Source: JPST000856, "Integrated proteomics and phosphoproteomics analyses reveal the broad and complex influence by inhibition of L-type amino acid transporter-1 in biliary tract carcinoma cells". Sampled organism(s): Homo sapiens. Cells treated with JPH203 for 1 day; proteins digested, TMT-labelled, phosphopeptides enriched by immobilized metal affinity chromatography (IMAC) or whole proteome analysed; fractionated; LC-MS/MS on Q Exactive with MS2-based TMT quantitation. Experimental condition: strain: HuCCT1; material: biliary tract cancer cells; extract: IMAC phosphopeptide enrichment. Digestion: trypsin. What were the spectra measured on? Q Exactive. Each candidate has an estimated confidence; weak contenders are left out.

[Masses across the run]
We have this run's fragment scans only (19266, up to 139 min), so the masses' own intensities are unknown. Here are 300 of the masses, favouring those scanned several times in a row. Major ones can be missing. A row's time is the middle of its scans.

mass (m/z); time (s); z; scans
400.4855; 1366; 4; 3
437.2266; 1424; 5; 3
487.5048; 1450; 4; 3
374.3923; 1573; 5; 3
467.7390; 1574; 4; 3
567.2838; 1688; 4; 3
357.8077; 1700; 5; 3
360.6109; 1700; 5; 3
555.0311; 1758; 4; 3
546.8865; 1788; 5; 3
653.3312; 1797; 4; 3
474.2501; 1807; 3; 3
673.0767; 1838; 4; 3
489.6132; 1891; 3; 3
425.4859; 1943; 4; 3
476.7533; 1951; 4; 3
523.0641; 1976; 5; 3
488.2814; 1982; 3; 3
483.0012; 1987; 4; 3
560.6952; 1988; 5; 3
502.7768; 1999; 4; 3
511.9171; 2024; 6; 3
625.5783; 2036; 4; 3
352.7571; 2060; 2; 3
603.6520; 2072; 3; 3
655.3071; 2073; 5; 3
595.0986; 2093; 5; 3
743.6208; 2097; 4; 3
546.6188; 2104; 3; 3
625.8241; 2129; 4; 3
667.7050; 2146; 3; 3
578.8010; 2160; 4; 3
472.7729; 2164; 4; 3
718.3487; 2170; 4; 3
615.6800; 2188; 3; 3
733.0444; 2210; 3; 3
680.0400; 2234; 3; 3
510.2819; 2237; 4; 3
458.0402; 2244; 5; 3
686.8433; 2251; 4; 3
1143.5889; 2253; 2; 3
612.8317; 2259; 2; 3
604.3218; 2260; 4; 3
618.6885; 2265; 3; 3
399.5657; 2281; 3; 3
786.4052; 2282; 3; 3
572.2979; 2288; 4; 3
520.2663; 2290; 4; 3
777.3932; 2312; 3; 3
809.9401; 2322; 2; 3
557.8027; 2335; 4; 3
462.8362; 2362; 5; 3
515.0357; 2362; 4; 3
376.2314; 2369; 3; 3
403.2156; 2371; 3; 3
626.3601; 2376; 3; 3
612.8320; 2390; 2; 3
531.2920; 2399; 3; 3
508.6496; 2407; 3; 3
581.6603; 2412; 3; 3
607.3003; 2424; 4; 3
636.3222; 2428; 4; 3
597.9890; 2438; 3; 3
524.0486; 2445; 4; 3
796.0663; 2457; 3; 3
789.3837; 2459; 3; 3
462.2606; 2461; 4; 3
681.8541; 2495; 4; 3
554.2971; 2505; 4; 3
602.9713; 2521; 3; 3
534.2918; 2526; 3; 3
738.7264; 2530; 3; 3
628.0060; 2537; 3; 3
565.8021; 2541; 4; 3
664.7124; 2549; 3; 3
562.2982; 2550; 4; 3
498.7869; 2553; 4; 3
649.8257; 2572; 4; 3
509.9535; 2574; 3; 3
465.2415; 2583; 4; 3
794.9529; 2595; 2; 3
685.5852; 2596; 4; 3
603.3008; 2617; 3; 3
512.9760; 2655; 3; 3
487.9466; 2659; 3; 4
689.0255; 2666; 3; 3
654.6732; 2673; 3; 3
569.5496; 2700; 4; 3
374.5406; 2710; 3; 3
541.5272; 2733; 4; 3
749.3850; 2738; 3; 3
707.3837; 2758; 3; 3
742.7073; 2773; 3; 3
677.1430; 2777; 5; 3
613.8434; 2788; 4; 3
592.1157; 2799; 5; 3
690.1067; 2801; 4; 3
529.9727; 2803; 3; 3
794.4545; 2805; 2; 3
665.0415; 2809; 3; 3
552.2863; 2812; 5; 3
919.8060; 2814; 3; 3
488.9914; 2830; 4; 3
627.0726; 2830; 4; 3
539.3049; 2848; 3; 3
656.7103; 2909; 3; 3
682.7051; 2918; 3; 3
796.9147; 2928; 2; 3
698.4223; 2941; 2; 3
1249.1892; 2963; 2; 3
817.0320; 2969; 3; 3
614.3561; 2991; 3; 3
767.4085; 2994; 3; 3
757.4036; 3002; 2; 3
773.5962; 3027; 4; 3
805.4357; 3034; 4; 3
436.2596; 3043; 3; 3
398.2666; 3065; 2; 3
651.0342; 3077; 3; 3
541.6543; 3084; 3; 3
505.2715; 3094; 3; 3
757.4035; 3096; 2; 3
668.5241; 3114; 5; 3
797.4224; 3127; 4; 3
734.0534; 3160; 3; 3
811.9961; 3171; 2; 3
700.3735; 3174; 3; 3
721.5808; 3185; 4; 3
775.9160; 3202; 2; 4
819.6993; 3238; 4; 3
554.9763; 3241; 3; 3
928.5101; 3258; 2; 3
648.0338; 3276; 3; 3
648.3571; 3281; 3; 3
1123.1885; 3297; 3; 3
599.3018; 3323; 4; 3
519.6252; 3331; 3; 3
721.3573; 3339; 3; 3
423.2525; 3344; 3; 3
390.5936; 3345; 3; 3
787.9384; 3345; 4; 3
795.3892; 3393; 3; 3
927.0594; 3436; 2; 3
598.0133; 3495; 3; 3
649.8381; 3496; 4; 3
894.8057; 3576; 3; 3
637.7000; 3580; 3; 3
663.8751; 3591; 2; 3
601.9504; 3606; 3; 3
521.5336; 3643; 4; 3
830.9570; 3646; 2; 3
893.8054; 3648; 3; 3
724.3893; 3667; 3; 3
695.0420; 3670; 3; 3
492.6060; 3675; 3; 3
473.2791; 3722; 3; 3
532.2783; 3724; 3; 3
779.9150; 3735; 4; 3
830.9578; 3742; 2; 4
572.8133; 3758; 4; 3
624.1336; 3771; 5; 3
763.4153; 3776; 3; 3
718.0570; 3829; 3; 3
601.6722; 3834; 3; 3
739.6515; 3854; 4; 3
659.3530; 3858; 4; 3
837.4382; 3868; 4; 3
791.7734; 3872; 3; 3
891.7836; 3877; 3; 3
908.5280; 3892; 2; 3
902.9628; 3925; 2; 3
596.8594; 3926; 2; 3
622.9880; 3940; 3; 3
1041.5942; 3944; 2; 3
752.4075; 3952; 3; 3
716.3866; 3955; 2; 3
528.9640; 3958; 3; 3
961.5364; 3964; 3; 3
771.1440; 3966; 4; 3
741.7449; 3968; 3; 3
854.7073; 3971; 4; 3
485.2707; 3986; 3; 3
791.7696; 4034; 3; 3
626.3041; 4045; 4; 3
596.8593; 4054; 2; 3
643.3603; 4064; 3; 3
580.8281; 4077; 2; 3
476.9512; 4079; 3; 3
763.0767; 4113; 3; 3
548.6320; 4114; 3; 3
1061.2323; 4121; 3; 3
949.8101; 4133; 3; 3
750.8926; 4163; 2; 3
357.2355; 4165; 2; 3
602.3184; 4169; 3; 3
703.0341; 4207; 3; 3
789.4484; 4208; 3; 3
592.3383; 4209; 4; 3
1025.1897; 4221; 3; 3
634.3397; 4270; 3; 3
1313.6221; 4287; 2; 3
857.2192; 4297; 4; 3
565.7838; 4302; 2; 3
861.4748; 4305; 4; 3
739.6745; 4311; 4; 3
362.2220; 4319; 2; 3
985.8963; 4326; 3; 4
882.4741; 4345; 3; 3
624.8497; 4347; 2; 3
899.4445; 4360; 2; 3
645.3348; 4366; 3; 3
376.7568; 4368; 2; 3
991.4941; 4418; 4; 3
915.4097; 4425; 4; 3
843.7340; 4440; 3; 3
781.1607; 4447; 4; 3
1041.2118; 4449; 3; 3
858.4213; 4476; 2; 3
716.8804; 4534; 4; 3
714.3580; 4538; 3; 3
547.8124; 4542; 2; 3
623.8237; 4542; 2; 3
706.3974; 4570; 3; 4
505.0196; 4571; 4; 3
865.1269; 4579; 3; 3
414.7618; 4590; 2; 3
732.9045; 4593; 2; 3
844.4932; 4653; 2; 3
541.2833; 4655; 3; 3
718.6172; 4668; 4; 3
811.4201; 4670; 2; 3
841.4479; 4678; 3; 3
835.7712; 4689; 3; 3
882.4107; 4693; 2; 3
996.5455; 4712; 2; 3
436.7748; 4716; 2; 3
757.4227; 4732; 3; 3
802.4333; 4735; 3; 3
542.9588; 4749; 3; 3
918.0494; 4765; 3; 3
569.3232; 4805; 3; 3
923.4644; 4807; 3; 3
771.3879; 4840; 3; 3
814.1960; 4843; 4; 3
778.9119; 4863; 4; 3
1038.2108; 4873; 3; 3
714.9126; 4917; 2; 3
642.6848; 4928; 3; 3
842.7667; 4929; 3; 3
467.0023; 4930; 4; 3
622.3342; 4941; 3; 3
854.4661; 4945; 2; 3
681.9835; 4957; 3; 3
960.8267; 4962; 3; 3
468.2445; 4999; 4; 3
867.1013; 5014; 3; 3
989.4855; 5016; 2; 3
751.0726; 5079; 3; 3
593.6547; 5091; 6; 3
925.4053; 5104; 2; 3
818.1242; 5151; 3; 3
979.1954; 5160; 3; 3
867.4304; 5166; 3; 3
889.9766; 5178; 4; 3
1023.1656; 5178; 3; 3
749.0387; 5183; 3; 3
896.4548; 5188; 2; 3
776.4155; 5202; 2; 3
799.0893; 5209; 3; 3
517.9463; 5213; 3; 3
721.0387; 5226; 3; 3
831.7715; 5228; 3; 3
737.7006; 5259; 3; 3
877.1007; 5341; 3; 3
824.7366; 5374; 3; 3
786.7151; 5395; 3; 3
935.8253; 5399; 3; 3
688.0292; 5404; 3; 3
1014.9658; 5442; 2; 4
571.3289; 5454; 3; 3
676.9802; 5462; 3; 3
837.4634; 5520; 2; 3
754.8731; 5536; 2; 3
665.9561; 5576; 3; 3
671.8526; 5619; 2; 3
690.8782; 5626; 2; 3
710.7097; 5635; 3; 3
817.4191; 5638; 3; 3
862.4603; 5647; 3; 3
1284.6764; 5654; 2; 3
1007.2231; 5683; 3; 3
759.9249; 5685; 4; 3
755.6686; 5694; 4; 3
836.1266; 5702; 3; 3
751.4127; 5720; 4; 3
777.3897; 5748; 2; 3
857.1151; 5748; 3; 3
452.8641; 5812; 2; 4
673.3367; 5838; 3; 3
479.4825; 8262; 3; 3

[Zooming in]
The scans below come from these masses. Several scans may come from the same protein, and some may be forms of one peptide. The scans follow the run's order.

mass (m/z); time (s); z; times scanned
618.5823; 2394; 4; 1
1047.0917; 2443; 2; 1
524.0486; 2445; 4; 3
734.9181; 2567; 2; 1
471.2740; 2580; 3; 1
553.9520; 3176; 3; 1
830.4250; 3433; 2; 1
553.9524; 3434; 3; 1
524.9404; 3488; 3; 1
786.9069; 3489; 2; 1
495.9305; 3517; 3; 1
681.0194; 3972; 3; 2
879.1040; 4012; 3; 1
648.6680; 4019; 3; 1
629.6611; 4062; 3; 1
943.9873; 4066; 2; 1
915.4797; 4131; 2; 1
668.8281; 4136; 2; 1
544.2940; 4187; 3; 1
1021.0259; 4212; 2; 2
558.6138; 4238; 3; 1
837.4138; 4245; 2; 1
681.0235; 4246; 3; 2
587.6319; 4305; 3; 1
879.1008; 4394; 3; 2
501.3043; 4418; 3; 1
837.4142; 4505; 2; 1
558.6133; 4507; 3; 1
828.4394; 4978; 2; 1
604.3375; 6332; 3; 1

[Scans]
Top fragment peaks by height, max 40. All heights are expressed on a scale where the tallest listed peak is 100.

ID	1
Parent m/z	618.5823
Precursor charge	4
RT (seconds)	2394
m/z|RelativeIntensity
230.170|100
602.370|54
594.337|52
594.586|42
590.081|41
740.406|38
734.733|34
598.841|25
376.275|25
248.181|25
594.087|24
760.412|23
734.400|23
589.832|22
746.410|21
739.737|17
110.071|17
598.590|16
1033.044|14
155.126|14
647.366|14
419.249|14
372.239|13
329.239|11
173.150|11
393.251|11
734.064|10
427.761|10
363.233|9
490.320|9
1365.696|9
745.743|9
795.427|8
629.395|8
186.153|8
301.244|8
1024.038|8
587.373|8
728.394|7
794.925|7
Plausible peptides:
#1 (tmt)-VSGRRS(ph)PESC(cam)SK(tmt)PEK(tmt) (99%)
Source protein: Protein ENL (MLLT1, Q03111)
Matched peaks:
y1: 376.275
y3: 602.370
y7^2+: 647.366
y9^2+: 760.412
b1: 329.239
b4: 629.395
b5^2+: 393.251
y10-98^2+: 794.925
b6-98^2+: 427.761
a1: 301.244
p-98^4+: 594.087
whole tag: 230.170
p-98^4+ isotope: 594.337
p-98^4+ 2nd isotope: 594.586
y10-98^2+ isotope: 795.427

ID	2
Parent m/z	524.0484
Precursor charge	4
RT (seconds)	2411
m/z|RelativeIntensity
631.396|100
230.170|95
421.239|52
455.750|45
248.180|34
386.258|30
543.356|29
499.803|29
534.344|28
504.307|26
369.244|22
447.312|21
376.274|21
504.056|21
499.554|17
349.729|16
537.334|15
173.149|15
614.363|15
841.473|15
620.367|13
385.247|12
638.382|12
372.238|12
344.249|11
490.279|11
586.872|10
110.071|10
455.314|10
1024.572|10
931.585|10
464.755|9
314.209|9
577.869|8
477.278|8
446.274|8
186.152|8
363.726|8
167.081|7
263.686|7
Plausible peptides:
#1 (tmt)-RPATADS(ph)PK(tmt)PSAK(tmt) (99%)
Source protein: Protein ENL (MLLT1, Q03111)
Matched peaks:
y1: 376.274
y2: 447.312
y3: 534.344
y4: 631.396
y6^2+: 543.356
b5^2+: 363.726
b6: 841.473
b6^2+: 421.239
y7-98^2+: 577.869
b3-17: 537.334
b4-17: 638.382
b7-98^2+: 455.750
p-98^4+: 499.554
internal PK(tmt): 455.314
whole tag: 230.170
p-98^4+ isotope: 499.803

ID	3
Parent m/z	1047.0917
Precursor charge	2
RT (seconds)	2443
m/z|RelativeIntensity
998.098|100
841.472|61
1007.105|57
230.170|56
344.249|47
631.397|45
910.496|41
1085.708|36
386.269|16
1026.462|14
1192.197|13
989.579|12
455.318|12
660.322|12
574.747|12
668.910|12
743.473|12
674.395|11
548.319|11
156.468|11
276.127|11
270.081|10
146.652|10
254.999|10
Plausible peptides:
#1 (tmt)-RPATADS(ph)PK(tmt)PSAK(tmt) (90%)
Source protein: Protein ENL (MLLT1, Q03111)
Matched peaks:
y4: 631.397
y6: 1085.708
b1: 386.269
b6: 841.472
b7-98: 910.496
p-98^2+: 998.098
internal PK(tmt): 455.318
whole tag: 230.170

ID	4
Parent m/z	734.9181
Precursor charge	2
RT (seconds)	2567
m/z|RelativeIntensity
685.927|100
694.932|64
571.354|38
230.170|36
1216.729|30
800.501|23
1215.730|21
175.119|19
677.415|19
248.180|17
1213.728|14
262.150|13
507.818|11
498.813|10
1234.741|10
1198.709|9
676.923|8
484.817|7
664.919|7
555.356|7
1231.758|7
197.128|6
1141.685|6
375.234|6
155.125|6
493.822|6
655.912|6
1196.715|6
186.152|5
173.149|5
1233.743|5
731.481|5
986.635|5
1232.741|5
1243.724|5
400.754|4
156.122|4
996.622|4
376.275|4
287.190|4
Plausible peptides:
#1 (tmt)-GSK(tmt)S(ph)PVISR (99%)
Source protein: Protein enabled homolog (ENAH, Q8N8S7)
Matched peaks:
y1: 175.119
y2: 262.150
y3: 375.234
y5: 571.354
b1: 287.190
b3: 731.481
b4-98: 800.501
b4-98^2+: 400.754
b6-98: 996.622
b6-98^2+: 498.813
b7-98^2+: 555.356
p-98^2+: 685.927
internal PV: 197.128
whole tag: 230.170

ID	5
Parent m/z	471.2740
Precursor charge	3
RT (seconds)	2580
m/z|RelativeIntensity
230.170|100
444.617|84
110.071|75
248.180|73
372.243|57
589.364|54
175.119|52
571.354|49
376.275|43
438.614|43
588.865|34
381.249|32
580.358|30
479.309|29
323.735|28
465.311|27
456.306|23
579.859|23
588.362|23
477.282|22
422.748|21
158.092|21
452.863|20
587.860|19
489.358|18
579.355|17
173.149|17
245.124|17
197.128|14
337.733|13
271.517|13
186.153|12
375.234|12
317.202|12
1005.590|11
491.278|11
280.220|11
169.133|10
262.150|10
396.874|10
Compared with scan 4, the neutral mass is about 57.02 Da lighter. The peaks in common include scan 4's y1, y2, y3 and y5.
Plausible peptides:
#1 (tmt)-SK(tmt)S(ph)PVISR (99%)
Source protein: Protein enabled homolog (ENAH, Q8N8S7)
Matched peaks:
y1: 175.119
y2: 262.150
y3: 375.234
y5: 571.354
b1: 317.202
b2^2+: 337.733
y1-17: 158.092
y2-17: 245.124
b3-98^2+: 372.243
p-98^3+: 438.614
whole tag: 230.170

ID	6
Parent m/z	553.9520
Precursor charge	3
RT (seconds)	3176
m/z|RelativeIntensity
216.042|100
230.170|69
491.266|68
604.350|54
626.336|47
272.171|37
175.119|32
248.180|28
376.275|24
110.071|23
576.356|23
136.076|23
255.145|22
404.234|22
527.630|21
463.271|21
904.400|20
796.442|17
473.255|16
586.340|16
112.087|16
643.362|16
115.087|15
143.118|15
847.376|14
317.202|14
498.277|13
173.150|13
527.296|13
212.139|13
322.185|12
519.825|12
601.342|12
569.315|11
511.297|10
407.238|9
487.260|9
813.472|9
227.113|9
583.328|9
Plausible peptides:
#1 (tmt)-SSSLY(ph)GLGASRPR (99%)
Source protein: Keratin, type II cytoskeletal 7 (KRT7, P08729) (or a close relative)
Matched peaks:
y1: 175.119
y2: 272.171
y5: 586.340
y6: 643.362
y6^2+: 322.185
y8: 813.472
y8^2+: 407.238
b1: 317.202
b2: 404.234
b3: 491.266
b4: 604.350
b5: 847.376
b6: 904.400
y2-17: 255.145
y4-17: 498.277
y5-17: 569.315
y6-17: 626.336
y8-17: 796.442
b3-18: 473.255
a3: 463.271
a4: 576.356
imm. R-17: 112.087
imm. Y: 136.076
imm. Y(ph): 216.042
whole tag: 230.170

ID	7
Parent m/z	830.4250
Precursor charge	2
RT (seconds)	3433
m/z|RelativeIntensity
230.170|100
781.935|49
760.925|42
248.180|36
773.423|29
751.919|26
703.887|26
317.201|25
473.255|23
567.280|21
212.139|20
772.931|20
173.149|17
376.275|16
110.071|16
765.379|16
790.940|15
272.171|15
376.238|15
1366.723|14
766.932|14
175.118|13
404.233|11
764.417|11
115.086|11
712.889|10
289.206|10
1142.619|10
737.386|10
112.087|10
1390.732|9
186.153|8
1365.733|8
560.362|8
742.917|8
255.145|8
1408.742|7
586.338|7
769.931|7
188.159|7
The same neutral mass as scan 6, in a different charge state, but 4 min later. A modification may sit on another residue here, which would move the fragments between the two sites. Shared peaks include that scan's b1, b2, y1 and y2.
Plausible peptides:
#1 (tmt)-SSSLYGLGAS(ph)RPR (65%)
#2 (tmt)-SSS(ph)LYGLGASRPR (10%)
Same sequence; the site is what is uncertain.
Source protein: Keratin, type II cytoskeletal 7 (KRT7, P08729) (or a close relative), if the peptide is right
Matched peaks for the first candidate:
y1: 175.118
y2: 272.171
b1: 317.201
b2: 404.233
y2-17: 255.145
b3-18: 473.255
b4-18: 586.338
a1: 289.206
a2: 376.238
imm. R-17: 112.087
whole tag: 230.170

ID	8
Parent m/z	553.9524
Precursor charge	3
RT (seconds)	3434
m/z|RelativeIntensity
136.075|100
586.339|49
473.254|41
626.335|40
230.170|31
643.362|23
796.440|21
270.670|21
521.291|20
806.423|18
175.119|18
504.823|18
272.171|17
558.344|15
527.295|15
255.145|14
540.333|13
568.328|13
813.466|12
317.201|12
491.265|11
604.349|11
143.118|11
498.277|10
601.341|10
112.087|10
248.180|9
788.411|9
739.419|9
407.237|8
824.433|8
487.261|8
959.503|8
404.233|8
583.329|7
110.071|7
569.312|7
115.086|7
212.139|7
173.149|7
Same precursor as scan 6, but 4 min later. A modification may sit on another residue here, which would move the fragments between the two sites. The peaks in common include that scan's b1, b2, y1, y2, y5, y6, y8 and y8^2+.
Plausible peptides:
#1 (tmt)-SSS(ph)LYGLGASRPR (80%)
#2 (tmt)-SSSLY(ph)GLGASRPR (15%)
Same sequence; the site is what is uncertain.
Source protein: Keratin, type II cytoskeletal 7 (KRT7, P08729) (or a close relative)
Matched peaks for the first candidate:
y1: 175.119
y2: 272.171
y5: 586.339
y6: 643.362
y8: 813.466
y8^2+: 407.237
b1: 317.201
b2: 404.233
y2-17: 255.145
y4-17: 498.277
y5-18: 568.328
y5-17: 569.312
y6-17: 626.335
y7-17: 739.419
y8-17: 796.440
y9-17: 959.503
b3-98: 473.254
b6-98: 806.423
p-98^3+: 521.291
imm. R-17: 112.087
imm. Y: 136.075
whole tag: 230.170

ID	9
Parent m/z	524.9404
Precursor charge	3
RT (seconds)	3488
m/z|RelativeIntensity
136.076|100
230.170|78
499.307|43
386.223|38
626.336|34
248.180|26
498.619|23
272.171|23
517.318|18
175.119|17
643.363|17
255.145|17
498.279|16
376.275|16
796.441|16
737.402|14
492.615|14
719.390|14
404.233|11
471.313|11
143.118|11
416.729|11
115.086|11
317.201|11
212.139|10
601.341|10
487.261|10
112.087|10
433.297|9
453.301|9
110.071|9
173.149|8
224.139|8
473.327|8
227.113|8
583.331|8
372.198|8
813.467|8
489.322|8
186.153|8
Compared with scan 6, this peptide measures about 87.03 Da lighter. Shared peaks include scan 6's b1, y1, y2, y6 and y8.
Plausible peptides:
#1 (tmt)-SS(ph)LYGLGASRPR (65%)
#2 (tmt)-SSLY(ph)GLGASRPR (35%)
Same sequence; the site is what is uncertain.
Source protein: Keratin, type II cytoskeletal 7 (KRT7, P08729) (or a close relative)
Matched peaks for the first candidate:
y1: 175.119
y2: 272.171
y6: 643.363
y8: 813.467
b1: 317.201
y2-17: 255.145
y4-17: 498.279
y6-17: 626.336
y8-17: 796.441
b2-98: 386.223
b3-98: 499.307
b5-98: 719.390
internal GASR: 372.198
imm. R-17: 112.087
imm. Y: 136.076
whole tag: 230.170

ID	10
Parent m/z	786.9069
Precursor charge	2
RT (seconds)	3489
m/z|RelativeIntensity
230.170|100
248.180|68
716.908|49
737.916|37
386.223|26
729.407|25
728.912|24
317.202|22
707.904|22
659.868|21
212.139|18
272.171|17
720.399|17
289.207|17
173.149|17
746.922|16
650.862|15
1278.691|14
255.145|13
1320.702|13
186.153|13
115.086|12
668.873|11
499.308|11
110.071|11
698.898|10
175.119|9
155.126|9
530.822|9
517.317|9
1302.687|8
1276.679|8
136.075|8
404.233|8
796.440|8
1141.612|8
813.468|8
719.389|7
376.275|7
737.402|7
Relative to scan 6, the neutral mass is about 87.03 Da lighter. Shared peaks include that scan's b1, b2, y1 and y2. Moved by the same mass: that scan's b4 to 517.317 (b3 here).
Plausible peptides:
#1 (tmt)-SSLYGLGAS(ph)RPR (70%)
#2 (tmt)-SSLY(ph)GLGASRPR (20%)
#3 (tmt)-SS(ph)LYGLGASRPR (10%)
Same sequence; the site is what is uncertain.
Source protein: Keratin, type II cytoskeletal 7 (KRT7, P08729) (or a close relative)
Matched peaks for the first candidate:
y1: 175.119
y2: 272.171
b1: 317.202
b2: 404.233
b3: 517.317
b5: 737.402
y2-17: 255.145
b2-18: 386.223
b3-18: 499.308
b5-18: 719.389
b11-98^2+: 650.862
a1: 289.207
p-98^2+: 737.916
imm. Y: 136.075
whole tag: 230.170

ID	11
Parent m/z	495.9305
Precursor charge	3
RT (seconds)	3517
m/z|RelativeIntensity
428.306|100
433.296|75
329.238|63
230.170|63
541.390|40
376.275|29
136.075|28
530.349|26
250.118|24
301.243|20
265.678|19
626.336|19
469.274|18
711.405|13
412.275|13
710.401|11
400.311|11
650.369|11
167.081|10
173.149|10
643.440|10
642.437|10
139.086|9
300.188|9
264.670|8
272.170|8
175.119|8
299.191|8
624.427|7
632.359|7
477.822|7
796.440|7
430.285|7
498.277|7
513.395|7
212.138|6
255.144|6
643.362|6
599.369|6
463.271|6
Compared with scan 6, this peptide measures about 174.06 Da lighter. Recurring here: scan 6's y1, y2 and y6.
Plausible peptides:
#1 (tmt)-S(ph)LYGLGASRPR (85%)
#2 (tmt)-SLY(ph)GLGASRPR (10%)
Same sequence; the site is what is uncertain.
Source protein: Keratin, type II cytoskeletal 7 (KRT7, P08729) (or a close relative)
Matched peaks for the first candidate:
y1: 175.119
y2: 272.170
y6: 643.362
y2-17: 255.144
y4-17: 498.277
y6-17: 626.336
y8-17: 796.440
b2-98: 412.275
b4-98: 632.359
p-98^3+: 463.271
imm. Y: 136.075
whole tag: 230.170

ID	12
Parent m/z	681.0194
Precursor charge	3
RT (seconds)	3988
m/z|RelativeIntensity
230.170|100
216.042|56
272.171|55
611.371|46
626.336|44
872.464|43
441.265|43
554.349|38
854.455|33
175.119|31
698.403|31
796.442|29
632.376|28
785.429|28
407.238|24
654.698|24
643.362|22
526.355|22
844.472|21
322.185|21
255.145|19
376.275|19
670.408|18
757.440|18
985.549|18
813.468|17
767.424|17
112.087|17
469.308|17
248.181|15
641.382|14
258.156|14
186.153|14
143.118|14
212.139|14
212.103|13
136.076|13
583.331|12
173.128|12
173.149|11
Compared with scan 6, this peptide measures about 381.20 Da heavier. Recurring here: scan 6's y1, y2, y6, y6^2+, y8 and y8^2+. Shifted by that mass: scan 6's b1 to 698.403 (b6 here), b2 to 785.429 (b7 here), b3 to 872.464 (b8 here), b4 to 985.549 (b9 here).
Plausible peptides:
#1 (tmt)-PGGLGSSSLY(ph)GLGASRPR (80%)
#2 (tmt)-PGGLGSSS(ph)LYGLGASRPR (20%)
Same sequence; the site is what is uncertain.
Source protein: Keratin, type II cytoskeletal 7 (KRT7, P08729) (or a close relative)
Matched peaks for the first candidate:
y1: 175.119
y2: 272.171
y4^2+: 258.156
y6: 643.362
y6^2+: 322.185
y8: 813.468
y8^2+: 407.238
b3: 441.265
b4: 554.349
b5: 611.371
b6: 698.403
b7: 785.429
b8: 872.464
b9: 985.549
y2-17: 255.145
y6-17: 626.336
y8-17: 796.442
b7-18: 767.424
b8-18: 854.455
a4: 526.355
a6: 670.408
a7: 757.440
a8: 844.472
imm. R-17: 112.087
imm. Y: 136.076
imm. Y(ph): 216.042
whole tag: 230.170

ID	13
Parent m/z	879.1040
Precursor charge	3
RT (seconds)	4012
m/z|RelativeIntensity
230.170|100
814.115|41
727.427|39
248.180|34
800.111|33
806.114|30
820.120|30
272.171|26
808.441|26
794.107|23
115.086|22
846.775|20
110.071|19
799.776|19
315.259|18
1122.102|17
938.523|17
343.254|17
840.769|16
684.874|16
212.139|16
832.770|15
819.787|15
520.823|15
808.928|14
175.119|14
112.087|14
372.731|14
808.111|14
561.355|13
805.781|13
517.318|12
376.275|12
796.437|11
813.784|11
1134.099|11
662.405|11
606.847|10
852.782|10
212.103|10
Plausible peptides:
#1 (tmt)-LSSARPGGLGSSS(ph)LY(ph)GLGASRPR (30%)
#2 (tmt)-LSSARPGGLGSS(ph)S(ph)LYGLGASRPR (20%)
#3 (tmt)-LSSARPGGLGSS(ph)SLY(ph)GLGASRPR (15%)
#4 (tmt)-LSSARPGGLGSSS(ph)LYGLGAS(ph)RPR (10%)
Same sequence; the site is what is uncertain.
Source protein: Keratin, type II cytoskeletal 7 (KRT7, P08729) (or a close relative), if the peptide is right
Matched peaks for the first candidate:
y1: 175.119
y2: 272.171
b1: 343.254
b3: 517.318
b5^2+: 372.731
b11^2+: 606.847
y8-17: 796.437
b5-17: 727.427
b8-17: 938.523
b13-98^2+: 684.874
a1: 315.259
internal PGG: 212.103
imm. R-17: 112.087
whole tag: 230.170

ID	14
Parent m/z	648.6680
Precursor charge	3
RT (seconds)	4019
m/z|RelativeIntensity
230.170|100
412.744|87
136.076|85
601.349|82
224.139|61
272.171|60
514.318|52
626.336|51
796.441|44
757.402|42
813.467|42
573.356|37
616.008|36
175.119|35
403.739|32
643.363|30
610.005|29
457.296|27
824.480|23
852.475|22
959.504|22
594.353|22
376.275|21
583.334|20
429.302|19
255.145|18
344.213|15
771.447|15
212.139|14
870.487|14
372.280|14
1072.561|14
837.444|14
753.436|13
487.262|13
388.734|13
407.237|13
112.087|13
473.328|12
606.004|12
Against scan 6, the neutral mass is about 284.15 Da heavier. Recurring here: scan 6's y1, y2, y6, y8 and y8^2+. Shifted by that mass: that scan's b1 to 601.349 (b5 here).
Plausible peptides:
#1 (tmt)-GGLGSSS(ph)LYGLGASRPR (70%)
#2 (tmt)-GGLGSS(ph)SLYGLGASRPR (30%)
Same sequence; the site is what is uncertain.
Source protein: Keratin, type II cytoskeletal 7 (KRT7, P08729) (or a close relative)
Matched peaks for the first candidate:
y1: 175.119
y2: 272.171
y6: 643.363
y8: 813.467
y8^2+: 407.237
b2: 344.213
b3: 457.296
b4: 514.318
b5: 601.349
y2-17: 255.145
y6-17: 626.336
y8-17: 796.441
y9-17: 959.504
b5-18: 583.334
b7-98: 757.402
b8-98: 870.487
a3: 429.302
a5: 573.356
p-98^3+: 616.008
imm. R-17: 112.087
imm. Y: 136.076
whole tag: 230.170

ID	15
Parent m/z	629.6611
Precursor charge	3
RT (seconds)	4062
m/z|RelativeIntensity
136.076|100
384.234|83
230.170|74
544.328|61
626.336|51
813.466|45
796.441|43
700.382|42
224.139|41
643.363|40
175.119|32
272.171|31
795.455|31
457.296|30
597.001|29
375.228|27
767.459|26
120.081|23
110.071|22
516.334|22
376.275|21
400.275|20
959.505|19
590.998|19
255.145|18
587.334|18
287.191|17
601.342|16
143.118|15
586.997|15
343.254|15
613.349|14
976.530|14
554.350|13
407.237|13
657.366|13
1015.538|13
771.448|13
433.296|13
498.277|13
Compared with scan 6, this peptide measures about 227.13 Da heavier. Shared peaks include scan 6's y1, y2, y6, y8 and y8^2+. Moved by the same mass: scan 6's b1 to 544.328 (b4 here).
Plausible peptides:
#1 (tmt)-GLGSSS(ph)LYGLGASRPR (60%)
#2 (tmt)-GLGSS(ph)SLYGLGASRPR (35%)
Same sequence; the site is what is uncertain.
Source protein: Keratin, type II cytoskeletal 7 (KRT7, P08729) (or a close relative)
Matched peaks for the first candidate:
y1: 175.119
y2: 272.171
y6: 643.363
y8: 813.466
y8^2+: 407.237
y9: 976.530
b1: 287.191
b2: 400.275
b3: 457.296
b4: 544.328
y2-17: 255.145
y4-17: 498.277
y6-17: 626.336
y8-18: 795.455
y8-17: 796.441
y9-17: 959.505
b5-18: 613.349
b6-98: 700.382
a4: 516.334
p-98^3+: 597.001
imm. Y: 136.076
whole tag: 230.170

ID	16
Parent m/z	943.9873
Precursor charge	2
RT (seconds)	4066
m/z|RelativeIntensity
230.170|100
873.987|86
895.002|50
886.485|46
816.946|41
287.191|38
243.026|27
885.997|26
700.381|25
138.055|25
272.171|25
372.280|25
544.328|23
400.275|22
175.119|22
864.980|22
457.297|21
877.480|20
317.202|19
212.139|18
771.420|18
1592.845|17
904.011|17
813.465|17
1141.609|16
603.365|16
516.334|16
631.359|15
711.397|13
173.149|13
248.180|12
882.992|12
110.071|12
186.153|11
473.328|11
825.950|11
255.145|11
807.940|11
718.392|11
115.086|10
Compared with scan 6, the neutral mass is about 227.13 Da heavier. Recurring here: that scan's y1 and y2. Shifted by that mass: scan 6's b1 to 544.328 (b4 here), b2 to 631.359 (b5 here), b3 to 718.392 (b6 here).
Plausible peptides:
#1 (tmt)-GLGSSSLYGLGAS(ph)RPR (98%)
Source protein: Keratin, type II cytoskeletal 7 (KRT7, P08729) (or a close relative)
Matched peaks:
y1: 175.119
y2: 272.171
b1: 287.191
b2: 400.275
b3: 457.297
b4: 544.328
b5: 631.359
b6: 718.392
y2-17: 255.145
b6-18: 700.381
b7-18: 813.465
b15-98^2+: 807.940
a2: 372.280
a4: 516.334
a5: 603.365
p-98^2+: 895.002
whole tag: 230.170

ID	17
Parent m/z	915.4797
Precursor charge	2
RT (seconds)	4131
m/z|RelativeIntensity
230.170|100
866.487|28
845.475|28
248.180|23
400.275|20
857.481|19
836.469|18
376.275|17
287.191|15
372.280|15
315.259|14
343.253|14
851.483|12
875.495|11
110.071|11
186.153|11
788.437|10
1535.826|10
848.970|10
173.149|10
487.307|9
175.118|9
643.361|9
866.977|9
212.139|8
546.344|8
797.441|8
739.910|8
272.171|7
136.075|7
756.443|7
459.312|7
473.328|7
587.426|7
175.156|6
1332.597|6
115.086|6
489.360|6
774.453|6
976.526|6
Against scan 16, this peptide measures about 57.02 Da lighter. Shared peaks include that scan's y1 and y2. Shifted by that mass: scan 16's b2 to 343.253 (b1 here), b3 to 400.275 (b2 here), b4 to 487.307 (b3 here).
Plausible peptides:
#1 (tmt)-LGSSSLYGLGAS(ph)RPR (85%)
Source protein: Keratin, type II cytoskeletal 7 (KRT7, P08729) (or a close relative)
Matched peaks:
y1: 175.118
y2: 272.171
b1: 343.253
b2: 400.275
b3: 487.307
b6: 774.453
b5-18: 643.361
b6-18: 756.443
b8-18: 976.526
a1: 315.259
a2: 372.280
a3: 459.312
p-98^2+: 866.487
imm. Y: 136.075
whole tag: 230.170

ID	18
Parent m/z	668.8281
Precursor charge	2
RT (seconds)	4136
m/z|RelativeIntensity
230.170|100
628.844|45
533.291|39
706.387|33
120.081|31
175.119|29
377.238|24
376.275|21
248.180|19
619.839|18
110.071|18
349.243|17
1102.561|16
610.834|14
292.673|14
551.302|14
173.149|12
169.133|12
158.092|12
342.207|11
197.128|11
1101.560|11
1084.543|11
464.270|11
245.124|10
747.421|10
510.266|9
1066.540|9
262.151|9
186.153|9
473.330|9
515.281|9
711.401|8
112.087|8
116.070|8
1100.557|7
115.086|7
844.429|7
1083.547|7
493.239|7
Plausible peptides:
#1 (tmt)-FSS(ph)PVFTSR (98%)
Source protein: Keratin, type II cytoskeletal 7 (KRT7, P08729) (or a close relative)
Matched peaks:
y1: 175.119
y2: 262.151
y4: 510.266
y6: 706.387
b1: 377.238
b2: 464.270
y1-17: 158.092
y2-17: 245.124
y4-17: 493.239
b3-98: 533.291
a1: 349.243
p-98^2+: 619.839
imm. R-17: 112.087
imm. F: 120.081
whole tag: 230.170

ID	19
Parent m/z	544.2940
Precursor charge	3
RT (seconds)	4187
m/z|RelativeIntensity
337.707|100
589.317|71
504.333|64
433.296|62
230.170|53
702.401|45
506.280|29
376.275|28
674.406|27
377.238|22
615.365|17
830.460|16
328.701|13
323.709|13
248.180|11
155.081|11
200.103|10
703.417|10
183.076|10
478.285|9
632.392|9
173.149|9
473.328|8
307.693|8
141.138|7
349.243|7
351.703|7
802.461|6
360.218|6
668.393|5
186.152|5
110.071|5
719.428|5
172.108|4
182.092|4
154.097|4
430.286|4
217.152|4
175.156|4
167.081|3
Plausible peptides:
#1 (tmt)-FET(ph)LQAQAGK(tmt) (99%)
Source protein: Keratin, type II cytoskeletal 7 (KRT7, P08729) (or a close relative)
Matched peaks:
y1: 376.275
y2: 433.296
y2^2+: 217.152
y3: 504.333
y4: 632.392
b1: 377.238
b2: 506.280
y4-17: 615.365
b3-98: 589.317
b4-98: 702.401
b5-98: 830.460
a1: 349.243
a2: 478.285
internal QA-28: 172.108
internal QA: 200.103
whole tag: 230.170

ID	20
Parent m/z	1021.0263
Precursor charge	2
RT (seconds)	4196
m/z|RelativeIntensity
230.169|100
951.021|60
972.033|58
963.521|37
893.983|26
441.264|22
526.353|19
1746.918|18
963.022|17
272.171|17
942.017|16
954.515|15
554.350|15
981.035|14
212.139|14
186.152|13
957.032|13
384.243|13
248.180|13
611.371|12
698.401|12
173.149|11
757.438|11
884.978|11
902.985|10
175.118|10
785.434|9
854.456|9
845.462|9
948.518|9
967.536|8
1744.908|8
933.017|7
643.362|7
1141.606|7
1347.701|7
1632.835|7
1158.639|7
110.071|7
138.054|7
Against scan 16, this peptide measures about 154.08 Da heavier. Shared peaks include scan 16's y1 and y2. Shifted by that mass: that scan's b1 to 441.264 (b3 here), b2 to 554.350 (b4 here), b3 to 611.371 (b5 here), b4 to 698.401 (b6 here), b5 to 785.434 (b7 here).
Plausible peptides:
#1 (tmt)-PGGLGSSS(ph)LYGLGASRPR (70%)
#2 (tmt)-PGGLGSSSLYGLGAS(ph)RPR (20%)
#3 (tmt)-PGGLGSSSLY(ph)GLGASRPR (5%)
Same sequence; the site is what is uncertain.
Source protein: Keratin, type II cytoskeletal 7 (KRT7, P08729) (or a close relative)
Matched peaks for the first candidate:
y1: 175.118
y2: 272.171
y6: 643.362
b2: 384.243
b3: 441.264
b4: 554.350
b5: 611.371
b6: 698.401
b7: 785.434
y11-98: 1158.639
b8-98: 854.456
b9-98: 967.536
b17-98^2+: 884.978
a4: 526.353
a7: 757.438
p-98^2+: 972.033
whole tag: 230.169

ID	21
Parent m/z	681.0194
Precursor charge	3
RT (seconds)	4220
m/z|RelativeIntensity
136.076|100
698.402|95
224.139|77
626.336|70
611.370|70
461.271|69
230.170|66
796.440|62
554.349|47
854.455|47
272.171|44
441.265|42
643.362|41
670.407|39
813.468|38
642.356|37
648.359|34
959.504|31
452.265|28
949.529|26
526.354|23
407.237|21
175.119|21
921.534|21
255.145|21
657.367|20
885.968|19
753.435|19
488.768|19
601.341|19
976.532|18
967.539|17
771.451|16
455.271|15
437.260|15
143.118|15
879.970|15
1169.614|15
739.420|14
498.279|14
Plausible peptides:
#1 (tmt)-PGGLGSSS(ph)LYGLGASRPR (45%)
#2 (tmt)-PGGLGSS(ph)SLYGLGASRPR (45%)
Same sequence; the site is what is uncertain.
Source protein: Keratin, type II cytoskeletal 7 (KRT7, P08729) (or a close relative)
Matched peaks for the first candidate:
y1: 175.119
y2: 272.171
y6: 643.362
y8: 813.468
y8^2+: 407.237
y9: 976.532
y9^2+: 488.768
b3: 441.265
b4: 554.349
b5: 611.370
b6: 698.402
y2-17: 255.145
y4-17: 498.279
y6-17: 626.336
y7-17: 739.420
y8-17: 796.440
y9-17: 959.504
b8-98: 854.455
b9-98: 967.539
a4: 526.354
a6: 670.407
p-98^3+: 648.359
imm. Y: 136.076
whole tag: 230.170

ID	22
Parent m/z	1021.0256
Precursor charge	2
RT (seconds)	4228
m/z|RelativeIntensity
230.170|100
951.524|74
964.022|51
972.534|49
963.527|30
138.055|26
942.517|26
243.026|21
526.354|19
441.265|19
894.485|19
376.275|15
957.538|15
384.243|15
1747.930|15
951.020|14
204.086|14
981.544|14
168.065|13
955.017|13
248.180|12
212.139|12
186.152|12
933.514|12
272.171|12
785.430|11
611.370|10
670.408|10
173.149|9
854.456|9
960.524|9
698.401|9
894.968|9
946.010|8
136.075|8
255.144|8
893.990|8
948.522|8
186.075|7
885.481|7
Plausible peptides:
#1 (tmt)-PGGLGSSSLYGLGAS(ph)RPR (45%)
#2 (tmt)-PGGLGSSS(ph)LYGLGASRPR (30%)
#3 (tmt)-PGGLGSSSLY(ph)GLGASRPR (15%)
Same sequence; the site is what is uncertain.
Source protein: Keratin, type II cytoskeletal 7 (KRT7, P08729) (or a close relative)
Matched peaks for the first candidate:
y2: 272.171
b2: 384.243
b3: 441.265
b5: 611.370
b6: 698.401
b7: 785.430
y2-17: 255.144
b8-18: 854.456
a6: 670.408
imm. Y: 136.075
whole tag: 230.170

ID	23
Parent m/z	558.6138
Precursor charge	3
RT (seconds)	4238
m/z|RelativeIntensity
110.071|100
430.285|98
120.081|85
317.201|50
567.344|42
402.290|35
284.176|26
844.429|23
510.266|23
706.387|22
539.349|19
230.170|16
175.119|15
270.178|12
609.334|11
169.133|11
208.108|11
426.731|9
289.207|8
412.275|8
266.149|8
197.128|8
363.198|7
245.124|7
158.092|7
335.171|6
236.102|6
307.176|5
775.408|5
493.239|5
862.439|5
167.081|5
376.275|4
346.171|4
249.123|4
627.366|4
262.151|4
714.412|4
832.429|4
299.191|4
Against scan 18, the neutral mass is about 337.18 Da heavier. Recurring here: that scan's y1, y2, y4 and y6. Moved by the same mass: scan 18's b1 to 714.412 (b4 here).
Plausible peptides:
#1 (tmt)-SIHFSS(ph)PVFTSR (90%)
#2 (tmt)-SIHFS(ph)SPVFTSR (10%)
Same sequence; the site is what is uncertain.
Source protein: Keratin, type II cytoskeletal 7 (KRT7, P08729) (or a close relative)
Matched peaks for the first candidate:
y1: 175.119
y2: 262.151
y3: 363.198
y4: 510.266
y5: 609.334
y6: 706.387
b1: 317.201
b2: 430.285
b3: 567.344
b3^2+: 284.176
b4: 714.412
y1-17: 158.092
y2-17: 245.124
y3-17: 346.171
y4-17: 493.239
y7-98: 775.408
y8-98: 862.439
b2-18: 412.275
a1: 289.207
a2: 402.290
a3: 539.349
internal PV-28: 169.133
internal PV: 197.128
internal FT: 249.123
imm. H: 110.071
imm. F: 120.081
whole tag: 230.170

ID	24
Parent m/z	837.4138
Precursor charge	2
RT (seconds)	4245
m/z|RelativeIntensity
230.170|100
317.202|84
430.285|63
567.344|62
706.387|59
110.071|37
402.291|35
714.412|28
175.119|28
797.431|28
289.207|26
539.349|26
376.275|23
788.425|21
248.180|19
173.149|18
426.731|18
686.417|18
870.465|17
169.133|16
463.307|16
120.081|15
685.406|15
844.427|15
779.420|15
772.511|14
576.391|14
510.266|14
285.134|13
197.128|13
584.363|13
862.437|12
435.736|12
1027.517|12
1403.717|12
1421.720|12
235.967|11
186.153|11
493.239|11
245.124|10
The same neutral mass as scan 23, at another charge and at about the same time. Recurring here: that scan's b1, b2, b3, b4, y1, y4 and y6.
Plausible peptides:
#1 (tmt)-SIHFSS(ph)PVFTSR (95%)
Source protein: Keratin, type II cytoskeletal 7 (KRT7, P08729) (or a close relative)
Matched peaks:
y1: 175.119
y4: 510.266
y6: 706.387
b1: 317.202
b2: 430.285
b3: 567.344
b4: 714.412
y2-17: 245.124
y4-17: 493.239
y8-98: 862.437
b6-98: 870.465
b6-98^2+: 435.736
a1: 289.207
a2: 402.291
a3: 539.349
a4: 686.417
p-98^2+: 788.425
internal PV-28: 169.133
internal PV: 197.128
internal HF: 285.134
imm. H: 110.071
imm. F: 120.081
whole tag: 230.170

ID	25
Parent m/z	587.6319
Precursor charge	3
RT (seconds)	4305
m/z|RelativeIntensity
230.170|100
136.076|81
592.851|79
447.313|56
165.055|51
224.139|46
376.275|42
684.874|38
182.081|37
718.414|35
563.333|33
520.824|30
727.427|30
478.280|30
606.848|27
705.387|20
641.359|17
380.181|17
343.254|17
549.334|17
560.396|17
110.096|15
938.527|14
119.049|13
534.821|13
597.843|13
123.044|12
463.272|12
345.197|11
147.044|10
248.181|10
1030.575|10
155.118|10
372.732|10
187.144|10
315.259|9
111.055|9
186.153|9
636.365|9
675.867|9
Plausible peptides:
#1 (tmt)-LSSARPGGLGSS(ph)SLY (55%)
#2 (tmt)-LSSARPGGLGS(ph)SSLY (35%)
#3 (tmt)-LSSARPGGLGSSS(ph)LY (5%)
Same sequence; the site is what is uncertain.
Source protein: Keratin, type II cytoskeletal 7 (KRT7, P08729) (or a close relative)
Matched peaks for the first candidate:
y1: 182.081
b1: 343.254
b5^2+: 372.732
b8^2+: 478.280
b9^2+: 534.821
b10^2+: 563.333
b11^2+: 606.848
b5-17: 727.427
b8-17: 938.527
b11-18^2+: 597.843
b12-98^2+: 641.359
b13-98^2+: 684.874
a1: 315.259
imm. Y: 136.076
whole tag: 230.170

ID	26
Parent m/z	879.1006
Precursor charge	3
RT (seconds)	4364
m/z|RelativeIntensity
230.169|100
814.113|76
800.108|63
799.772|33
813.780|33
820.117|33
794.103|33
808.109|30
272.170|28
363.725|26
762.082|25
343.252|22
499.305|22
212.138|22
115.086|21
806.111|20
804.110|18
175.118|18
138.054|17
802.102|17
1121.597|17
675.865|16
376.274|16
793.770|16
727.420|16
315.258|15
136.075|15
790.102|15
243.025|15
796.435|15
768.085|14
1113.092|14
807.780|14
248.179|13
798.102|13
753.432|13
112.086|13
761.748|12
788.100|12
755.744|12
Plausible peptides: none found

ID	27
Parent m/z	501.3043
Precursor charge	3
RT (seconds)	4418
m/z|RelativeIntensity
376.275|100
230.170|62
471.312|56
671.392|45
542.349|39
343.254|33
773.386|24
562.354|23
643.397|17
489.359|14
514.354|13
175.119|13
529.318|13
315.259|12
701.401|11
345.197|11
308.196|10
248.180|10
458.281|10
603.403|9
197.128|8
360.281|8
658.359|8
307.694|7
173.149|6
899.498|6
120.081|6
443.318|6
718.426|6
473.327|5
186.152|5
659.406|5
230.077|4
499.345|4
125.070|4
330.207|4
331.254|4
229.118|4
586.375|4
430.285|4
Plausible peptides:
#1 (tmt)-LQAEIDNIK(tmt) (99%)
Source protein: Keratin, type II cytoskeletal 7 (KRT7, P08729) (or a close relative)
Matched peaks:
y1: 376.275
y2: 489.359
y3: 603.403
y4: 718.426
b1: 343.254
b2: 471.312
b3: 542.349
b4: 671.392
b6: 899.498
y3-17: 586.375
y4-17: 701.401
a1: 315.259
a2: 443.318
a3: 514.354
a4: 643.397
internal ID: 229.118
internal DN: 230.077
whole tag: 230.170

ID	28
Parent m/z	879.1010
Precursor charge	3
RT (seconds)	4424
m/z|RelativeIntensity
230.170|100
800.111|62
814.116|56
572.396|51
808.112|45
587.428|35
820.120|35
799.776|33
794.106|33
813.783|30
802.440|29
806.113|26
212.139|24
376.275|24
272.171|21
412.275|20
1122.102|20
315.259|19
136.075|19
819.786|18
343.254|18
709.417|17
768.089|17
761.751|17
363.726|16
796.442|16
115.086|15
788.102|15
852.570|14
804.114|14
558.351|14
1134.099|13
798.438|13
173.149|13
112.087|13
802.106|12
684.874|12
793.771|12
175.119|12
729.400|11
Plausible peptides:
#1 (tmt)-LS(ph)SARPGGLGSSS(ph)LYGLGASRPR (10%)
#2 (tmt)-LS(ph)SARPGGLGSS(ph)SLYGLGASRPR (10%)
#3 (tmt)-LS(ph)SARPGGLGS(ph)SSLYGLGASRPR (10%)
#4 (tmt)-LS(ph)SARPGGLGSSSLY(ph)GLGASRPR (5%)
Same sequence; the site is what is uncertain.
Source protein: Keratin, type II cytoskeletal 7 (KRT7, P08729) (or a close relative), if the peptide is right
Matched peaks for the first candidate:
y1: 175.119
y2: 272.171
b1: 343.254
y8-17: 796.442
b2-98: 412.275
b5-98^2+: 363.726
a1: 315.259
imm. R-17: 112.087
imm. Y: 136.075
whole tag: 230.170

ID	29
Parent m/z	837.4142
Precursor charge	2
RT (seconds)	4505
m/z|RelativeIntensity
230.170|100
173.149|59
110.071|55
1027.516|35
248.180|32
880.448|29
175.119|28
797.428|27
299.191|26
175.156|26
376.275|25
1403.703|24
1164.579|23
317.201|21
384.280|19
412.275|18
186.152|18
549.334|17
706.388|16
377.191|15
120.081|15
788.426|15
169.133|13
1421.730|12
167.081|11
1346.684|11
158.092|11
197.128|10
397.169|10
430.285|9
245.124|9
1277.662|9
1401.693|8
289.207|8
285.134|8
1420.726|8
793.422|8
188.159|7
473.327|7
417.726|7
Plausible peptides:
#1 (tmt)-S(ph)IHFSSPVFTSR (99%)
Source protein: Keratin, type II cytoskeletal 7 (KRT7, P08729) (or a close relative)
Matched peaks:
y1: 175.119
y6: 706.388
y7: 793.422
y8: 880.448
y9: 1027.516
y11: 1277.662
b1: 397.169
b8: 1164.579
y1-17: 158.092
y2-17: 245.124
b2-98: 412.275
b3-98: 549.334
p-98^2+: 788.426
imm. H: 110.071
imm. F: 120.081
whole tag: 230.170

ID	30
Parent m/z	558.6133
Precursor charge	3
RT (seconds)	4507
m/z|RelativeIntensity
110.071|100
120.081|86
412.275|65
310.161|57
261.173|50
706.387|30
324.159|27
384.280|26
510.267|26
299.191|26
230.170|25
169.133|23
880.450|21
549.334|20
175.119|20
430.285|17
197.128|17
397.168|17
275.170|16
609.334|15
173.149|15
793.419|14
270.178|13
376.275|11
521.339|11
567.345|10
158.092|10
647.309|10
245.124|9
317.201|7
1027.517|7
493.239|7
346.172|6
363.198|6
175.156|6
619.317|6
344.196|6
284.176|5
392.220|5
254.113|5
Same precursor as scan 23, but 4 min later. A modification may sit on another residue here, which would move the fragments between the two sites. The peaks in common include scan 23's y1, y3, y4, y5 and y6.
Plausible peptides:
#1 (tmt)-S(ph)IHFSSPVFTSR (99%)
Source protein: Keratin, type II cytoskeletal 7 (KRT7, P08729) (or a close relative)
Matched peaks:
y1: 175.119
y3: 363.198
y4: 510.267
y5: 609.334
y6: 706.387
y7: 793.419
y8: 880.450
y9: 1027.517
b1: 397.168
b3: 647.309
b3^2+: 324.159
y1-17: 158.092
y2-17: 245.124
y3-17: 346.172
y4-17: 493.239
b2-98: 412.275
b3-98: 549.334
b3-98^2+: 275.170
b5-98^2+: 392.220
a3: 619.317
internal PV-28: 169.133
internal PV: 197.128
internal PVF: 344.196
imm. H: 110.071
imm. F: 120.081
whole tag: 230.170

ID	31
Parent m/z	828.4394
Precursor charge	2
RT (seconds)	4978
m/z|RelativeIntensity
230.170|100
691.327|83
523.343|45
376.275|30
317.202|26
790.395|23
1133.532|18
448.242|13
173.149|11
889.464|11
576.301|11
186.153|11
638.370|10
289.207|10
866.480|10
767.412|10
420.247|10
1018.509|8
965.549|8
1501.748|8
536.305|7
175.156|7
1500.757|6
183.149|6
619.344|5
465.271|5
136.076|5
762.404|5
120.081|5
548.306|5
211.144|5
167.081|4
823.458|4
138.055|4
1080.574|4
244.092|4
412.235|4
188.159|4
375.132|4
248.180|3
Plausible peptides:
#1 (tmt)-SMQDVVEDFK(tmt) (99%)
Source protein: Keratin, type II cytoskeletal 7 (KRT7, P08729) (or a close relative)
Matched peaks:
y1: 376.275
y2: 523.343
y3: 638.370
y4: 767.412
y5: 866.480
y6: 965.549
y7: 1080.574
b1: 317.202
b2: 448.242
b3: 576.301
b4: 691.327
b5: 790.395
b6: 889.464
b7: 1018.509
b8: 1133.532
a1: 289.207
a2: 420.247
a3: 548.306
a5: 762.404
internal QD: 244.092
internal MQD: 375.132
imm. F: 120.081
whole tag: 230.170

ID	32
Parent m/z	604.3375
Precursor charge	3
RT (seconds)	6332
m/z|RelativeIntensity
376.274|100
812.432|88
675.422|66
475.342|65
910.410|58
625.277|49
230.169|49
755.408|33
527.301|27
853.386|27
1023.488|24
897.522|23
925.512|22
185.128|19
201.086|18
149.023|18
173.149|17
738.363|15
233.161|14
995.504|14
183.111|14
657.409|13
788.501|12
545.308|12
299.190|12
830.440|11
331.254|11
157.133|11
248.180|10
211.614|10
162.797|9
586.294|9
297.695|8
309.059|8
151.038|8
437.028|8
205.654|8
Plausible peptides:
#1 (tmt)-S(ph)LDLDGIIAEVK(tmt) (99%)
Source protein: Keratin, type II cytoskeletal 7 (KRT7, P08729) (or a close relative)
Matched peaks:
y1: 376.274
y2: 475.342
y4: 675.422
y5: 788.501
b3: 625.277
b4: 738.363
b5: 853.386
b6: 910.410
b7: 1023.488
y4-18: 657.409
b3-98: 527.301
b5-98: 755.408
b6-98: 812.432
b7-98: 925.512
internal IA-28: 157.133
internal IA: 185.128
internal AE: 201.086
whole tag: 230.169

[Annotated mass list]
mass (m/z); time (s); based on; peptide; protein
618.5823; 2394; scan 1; (tmt)-VSGRRS(ph)PESC(cam)SK(tmt)PEK(tmt); MLLT1
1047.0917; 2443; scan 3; (tmt)-RPATADS(ph)PK(tmt)PSAK(tmt); MLLT1
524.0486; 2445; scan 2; (tmt)-RPATADS(ph)PK(tmt)PSAK(tmt); MLLT1
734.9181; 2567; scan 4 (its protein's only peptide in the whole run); (tmt)-GSK(tmt)S(ph)PVISR; ENAH (rests on one peptide)
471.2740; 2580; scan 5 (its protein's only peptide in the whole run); (tmt)-SK(tmt)S(ph)PVISR; ENAH (rests on one peptide)
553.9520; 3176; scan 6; (tmt)-SSSLY(ph)GLGASRPR; KRT7 (or a close relative)
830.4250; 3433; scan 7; (tmt)-SSSLYGLGAS(ph)RPR (uncertain); KRT7 (or a close relative), if the peptide is right
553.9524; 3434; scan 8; (tmt)-SSS(ph)LYGLGASRPR (site uncertain); KRT7 (or a close relative)
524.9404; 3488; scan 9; (tmt)-SS(ph)LYGLGASRPR (site uncertain); KRT7 (or a close relative)
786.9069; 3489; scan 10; (tmt)-SSLYGLGAS(ph)RPR (site uncertain); KRT7 (or a close relative)
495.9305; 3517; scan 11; (tmt)-S(ph)LYGLGASRPR (site uncertain); KRT7 (or a close relative)
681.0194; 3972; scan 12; (tmt)-PGGLGSSSLY(ph)GLGASRPR (site uncertain); KRT7 (or a close relative)
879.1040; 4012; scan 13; (tmt)-LSSARPGGLGSSS(ph)LY(ph)GLGASRPR (only a guess); KRT7 (or a close relative), if the peptide is right
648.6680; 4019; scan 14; (tmt)-GGLGSSS(ph)LYGLGASRPR (site uncertain); KRT7 (or a close relative)
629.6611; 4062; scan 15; (tmt)-GLGSSS(ph)LYGLGASRPR (site uncertain); KRT7 (or a close relative)
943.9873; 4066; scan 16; (tmt)-GLGSSSLYGLGAS(ph)RPR; KRT7 (or a close relative)
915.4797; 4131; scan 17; (tmt)-LGSSSLYGLGAS(ph)RPR; KRT7 (or a close relative)
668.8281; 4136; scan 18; (tmt)-FSS(ph)PVFTSR; KRT7 (or a close relative)
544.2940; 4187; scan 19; (tmt)-FET(ph)LQAQAGK(tmt); KRT7 (or a close relative)
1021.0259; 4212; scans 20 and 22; (tmt)-PGGLGSSS(ph)LYGLGASRPR (site uncertain); KRT7 (or a close relative)
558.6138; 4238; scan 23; (tmt)-SIHFSS(ph)PVFTSR (site uncertain); KRT7 (or a close relative)
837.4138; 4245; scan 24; (tmt)-SIHFSS(ph)PVFTSR; KRT7 (or a close relative)
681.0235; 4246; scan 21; (tmt)-PGGLGSSS(ph)LYGLGASRPR (site uncertain); KRT7 (or a close relative)
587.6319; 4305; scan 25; (tmt)-LSSARPGGLGSS(ph)SLY (site uncertain); KRT7 (or a close relative)
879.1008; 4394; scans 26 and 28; (tmt)-LS(ph)SARPGGLGSSS(ph)LYGLGASRPR (only a guess); KRT7 (or a close relative), if the peptide is right
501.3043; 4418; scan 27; (tmt)-LQAEIDNIK(tmt); KRT7 (or a close relative)
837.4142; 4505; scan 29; (tmt)-S(ph)IHFSSPVFTSR; KRT7 (or a close relative)
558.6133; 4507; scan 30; (tmt)-S(ph)IHFSSPVFTSR; KRT7 (or a close relative)
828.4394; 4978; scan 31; (tmt)-SMQDVVEDFK(tmt); KRT7 (or a close relative)
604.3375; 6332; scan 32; (tmt)-S(ph)LDLDGIIAEVK(tmt); KRT7 (or a close relative)

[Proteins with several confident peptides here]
- Scans 1, 2 and 3: 2 peptides of Protein ENL (MLLT1, Q03111). These scans cover residues 286-298 and 470-484 of its 559 residues.
- Scans 4 and 5: 2 peptides of Protein enabled homolog (ENAH, Q8N8S7). These scans cover residues 505-513 of its 591 residues.
- Scans 6, 8, 9, 10, 11, 12, 14, 15, 16, 17, 18, 19, 20, 21, 22, 23, 24, 25, 27, 29, 30, 31 and 32: 14 peptides of Keratin, type II cytoskeletal 7 (KRT7, P08729). These scans cover residues 2-13, 26-48, 168-177, 254-265, 287-296 and 318-326 of its 469 residues. Scans 7, 13 and 28 may belong here too.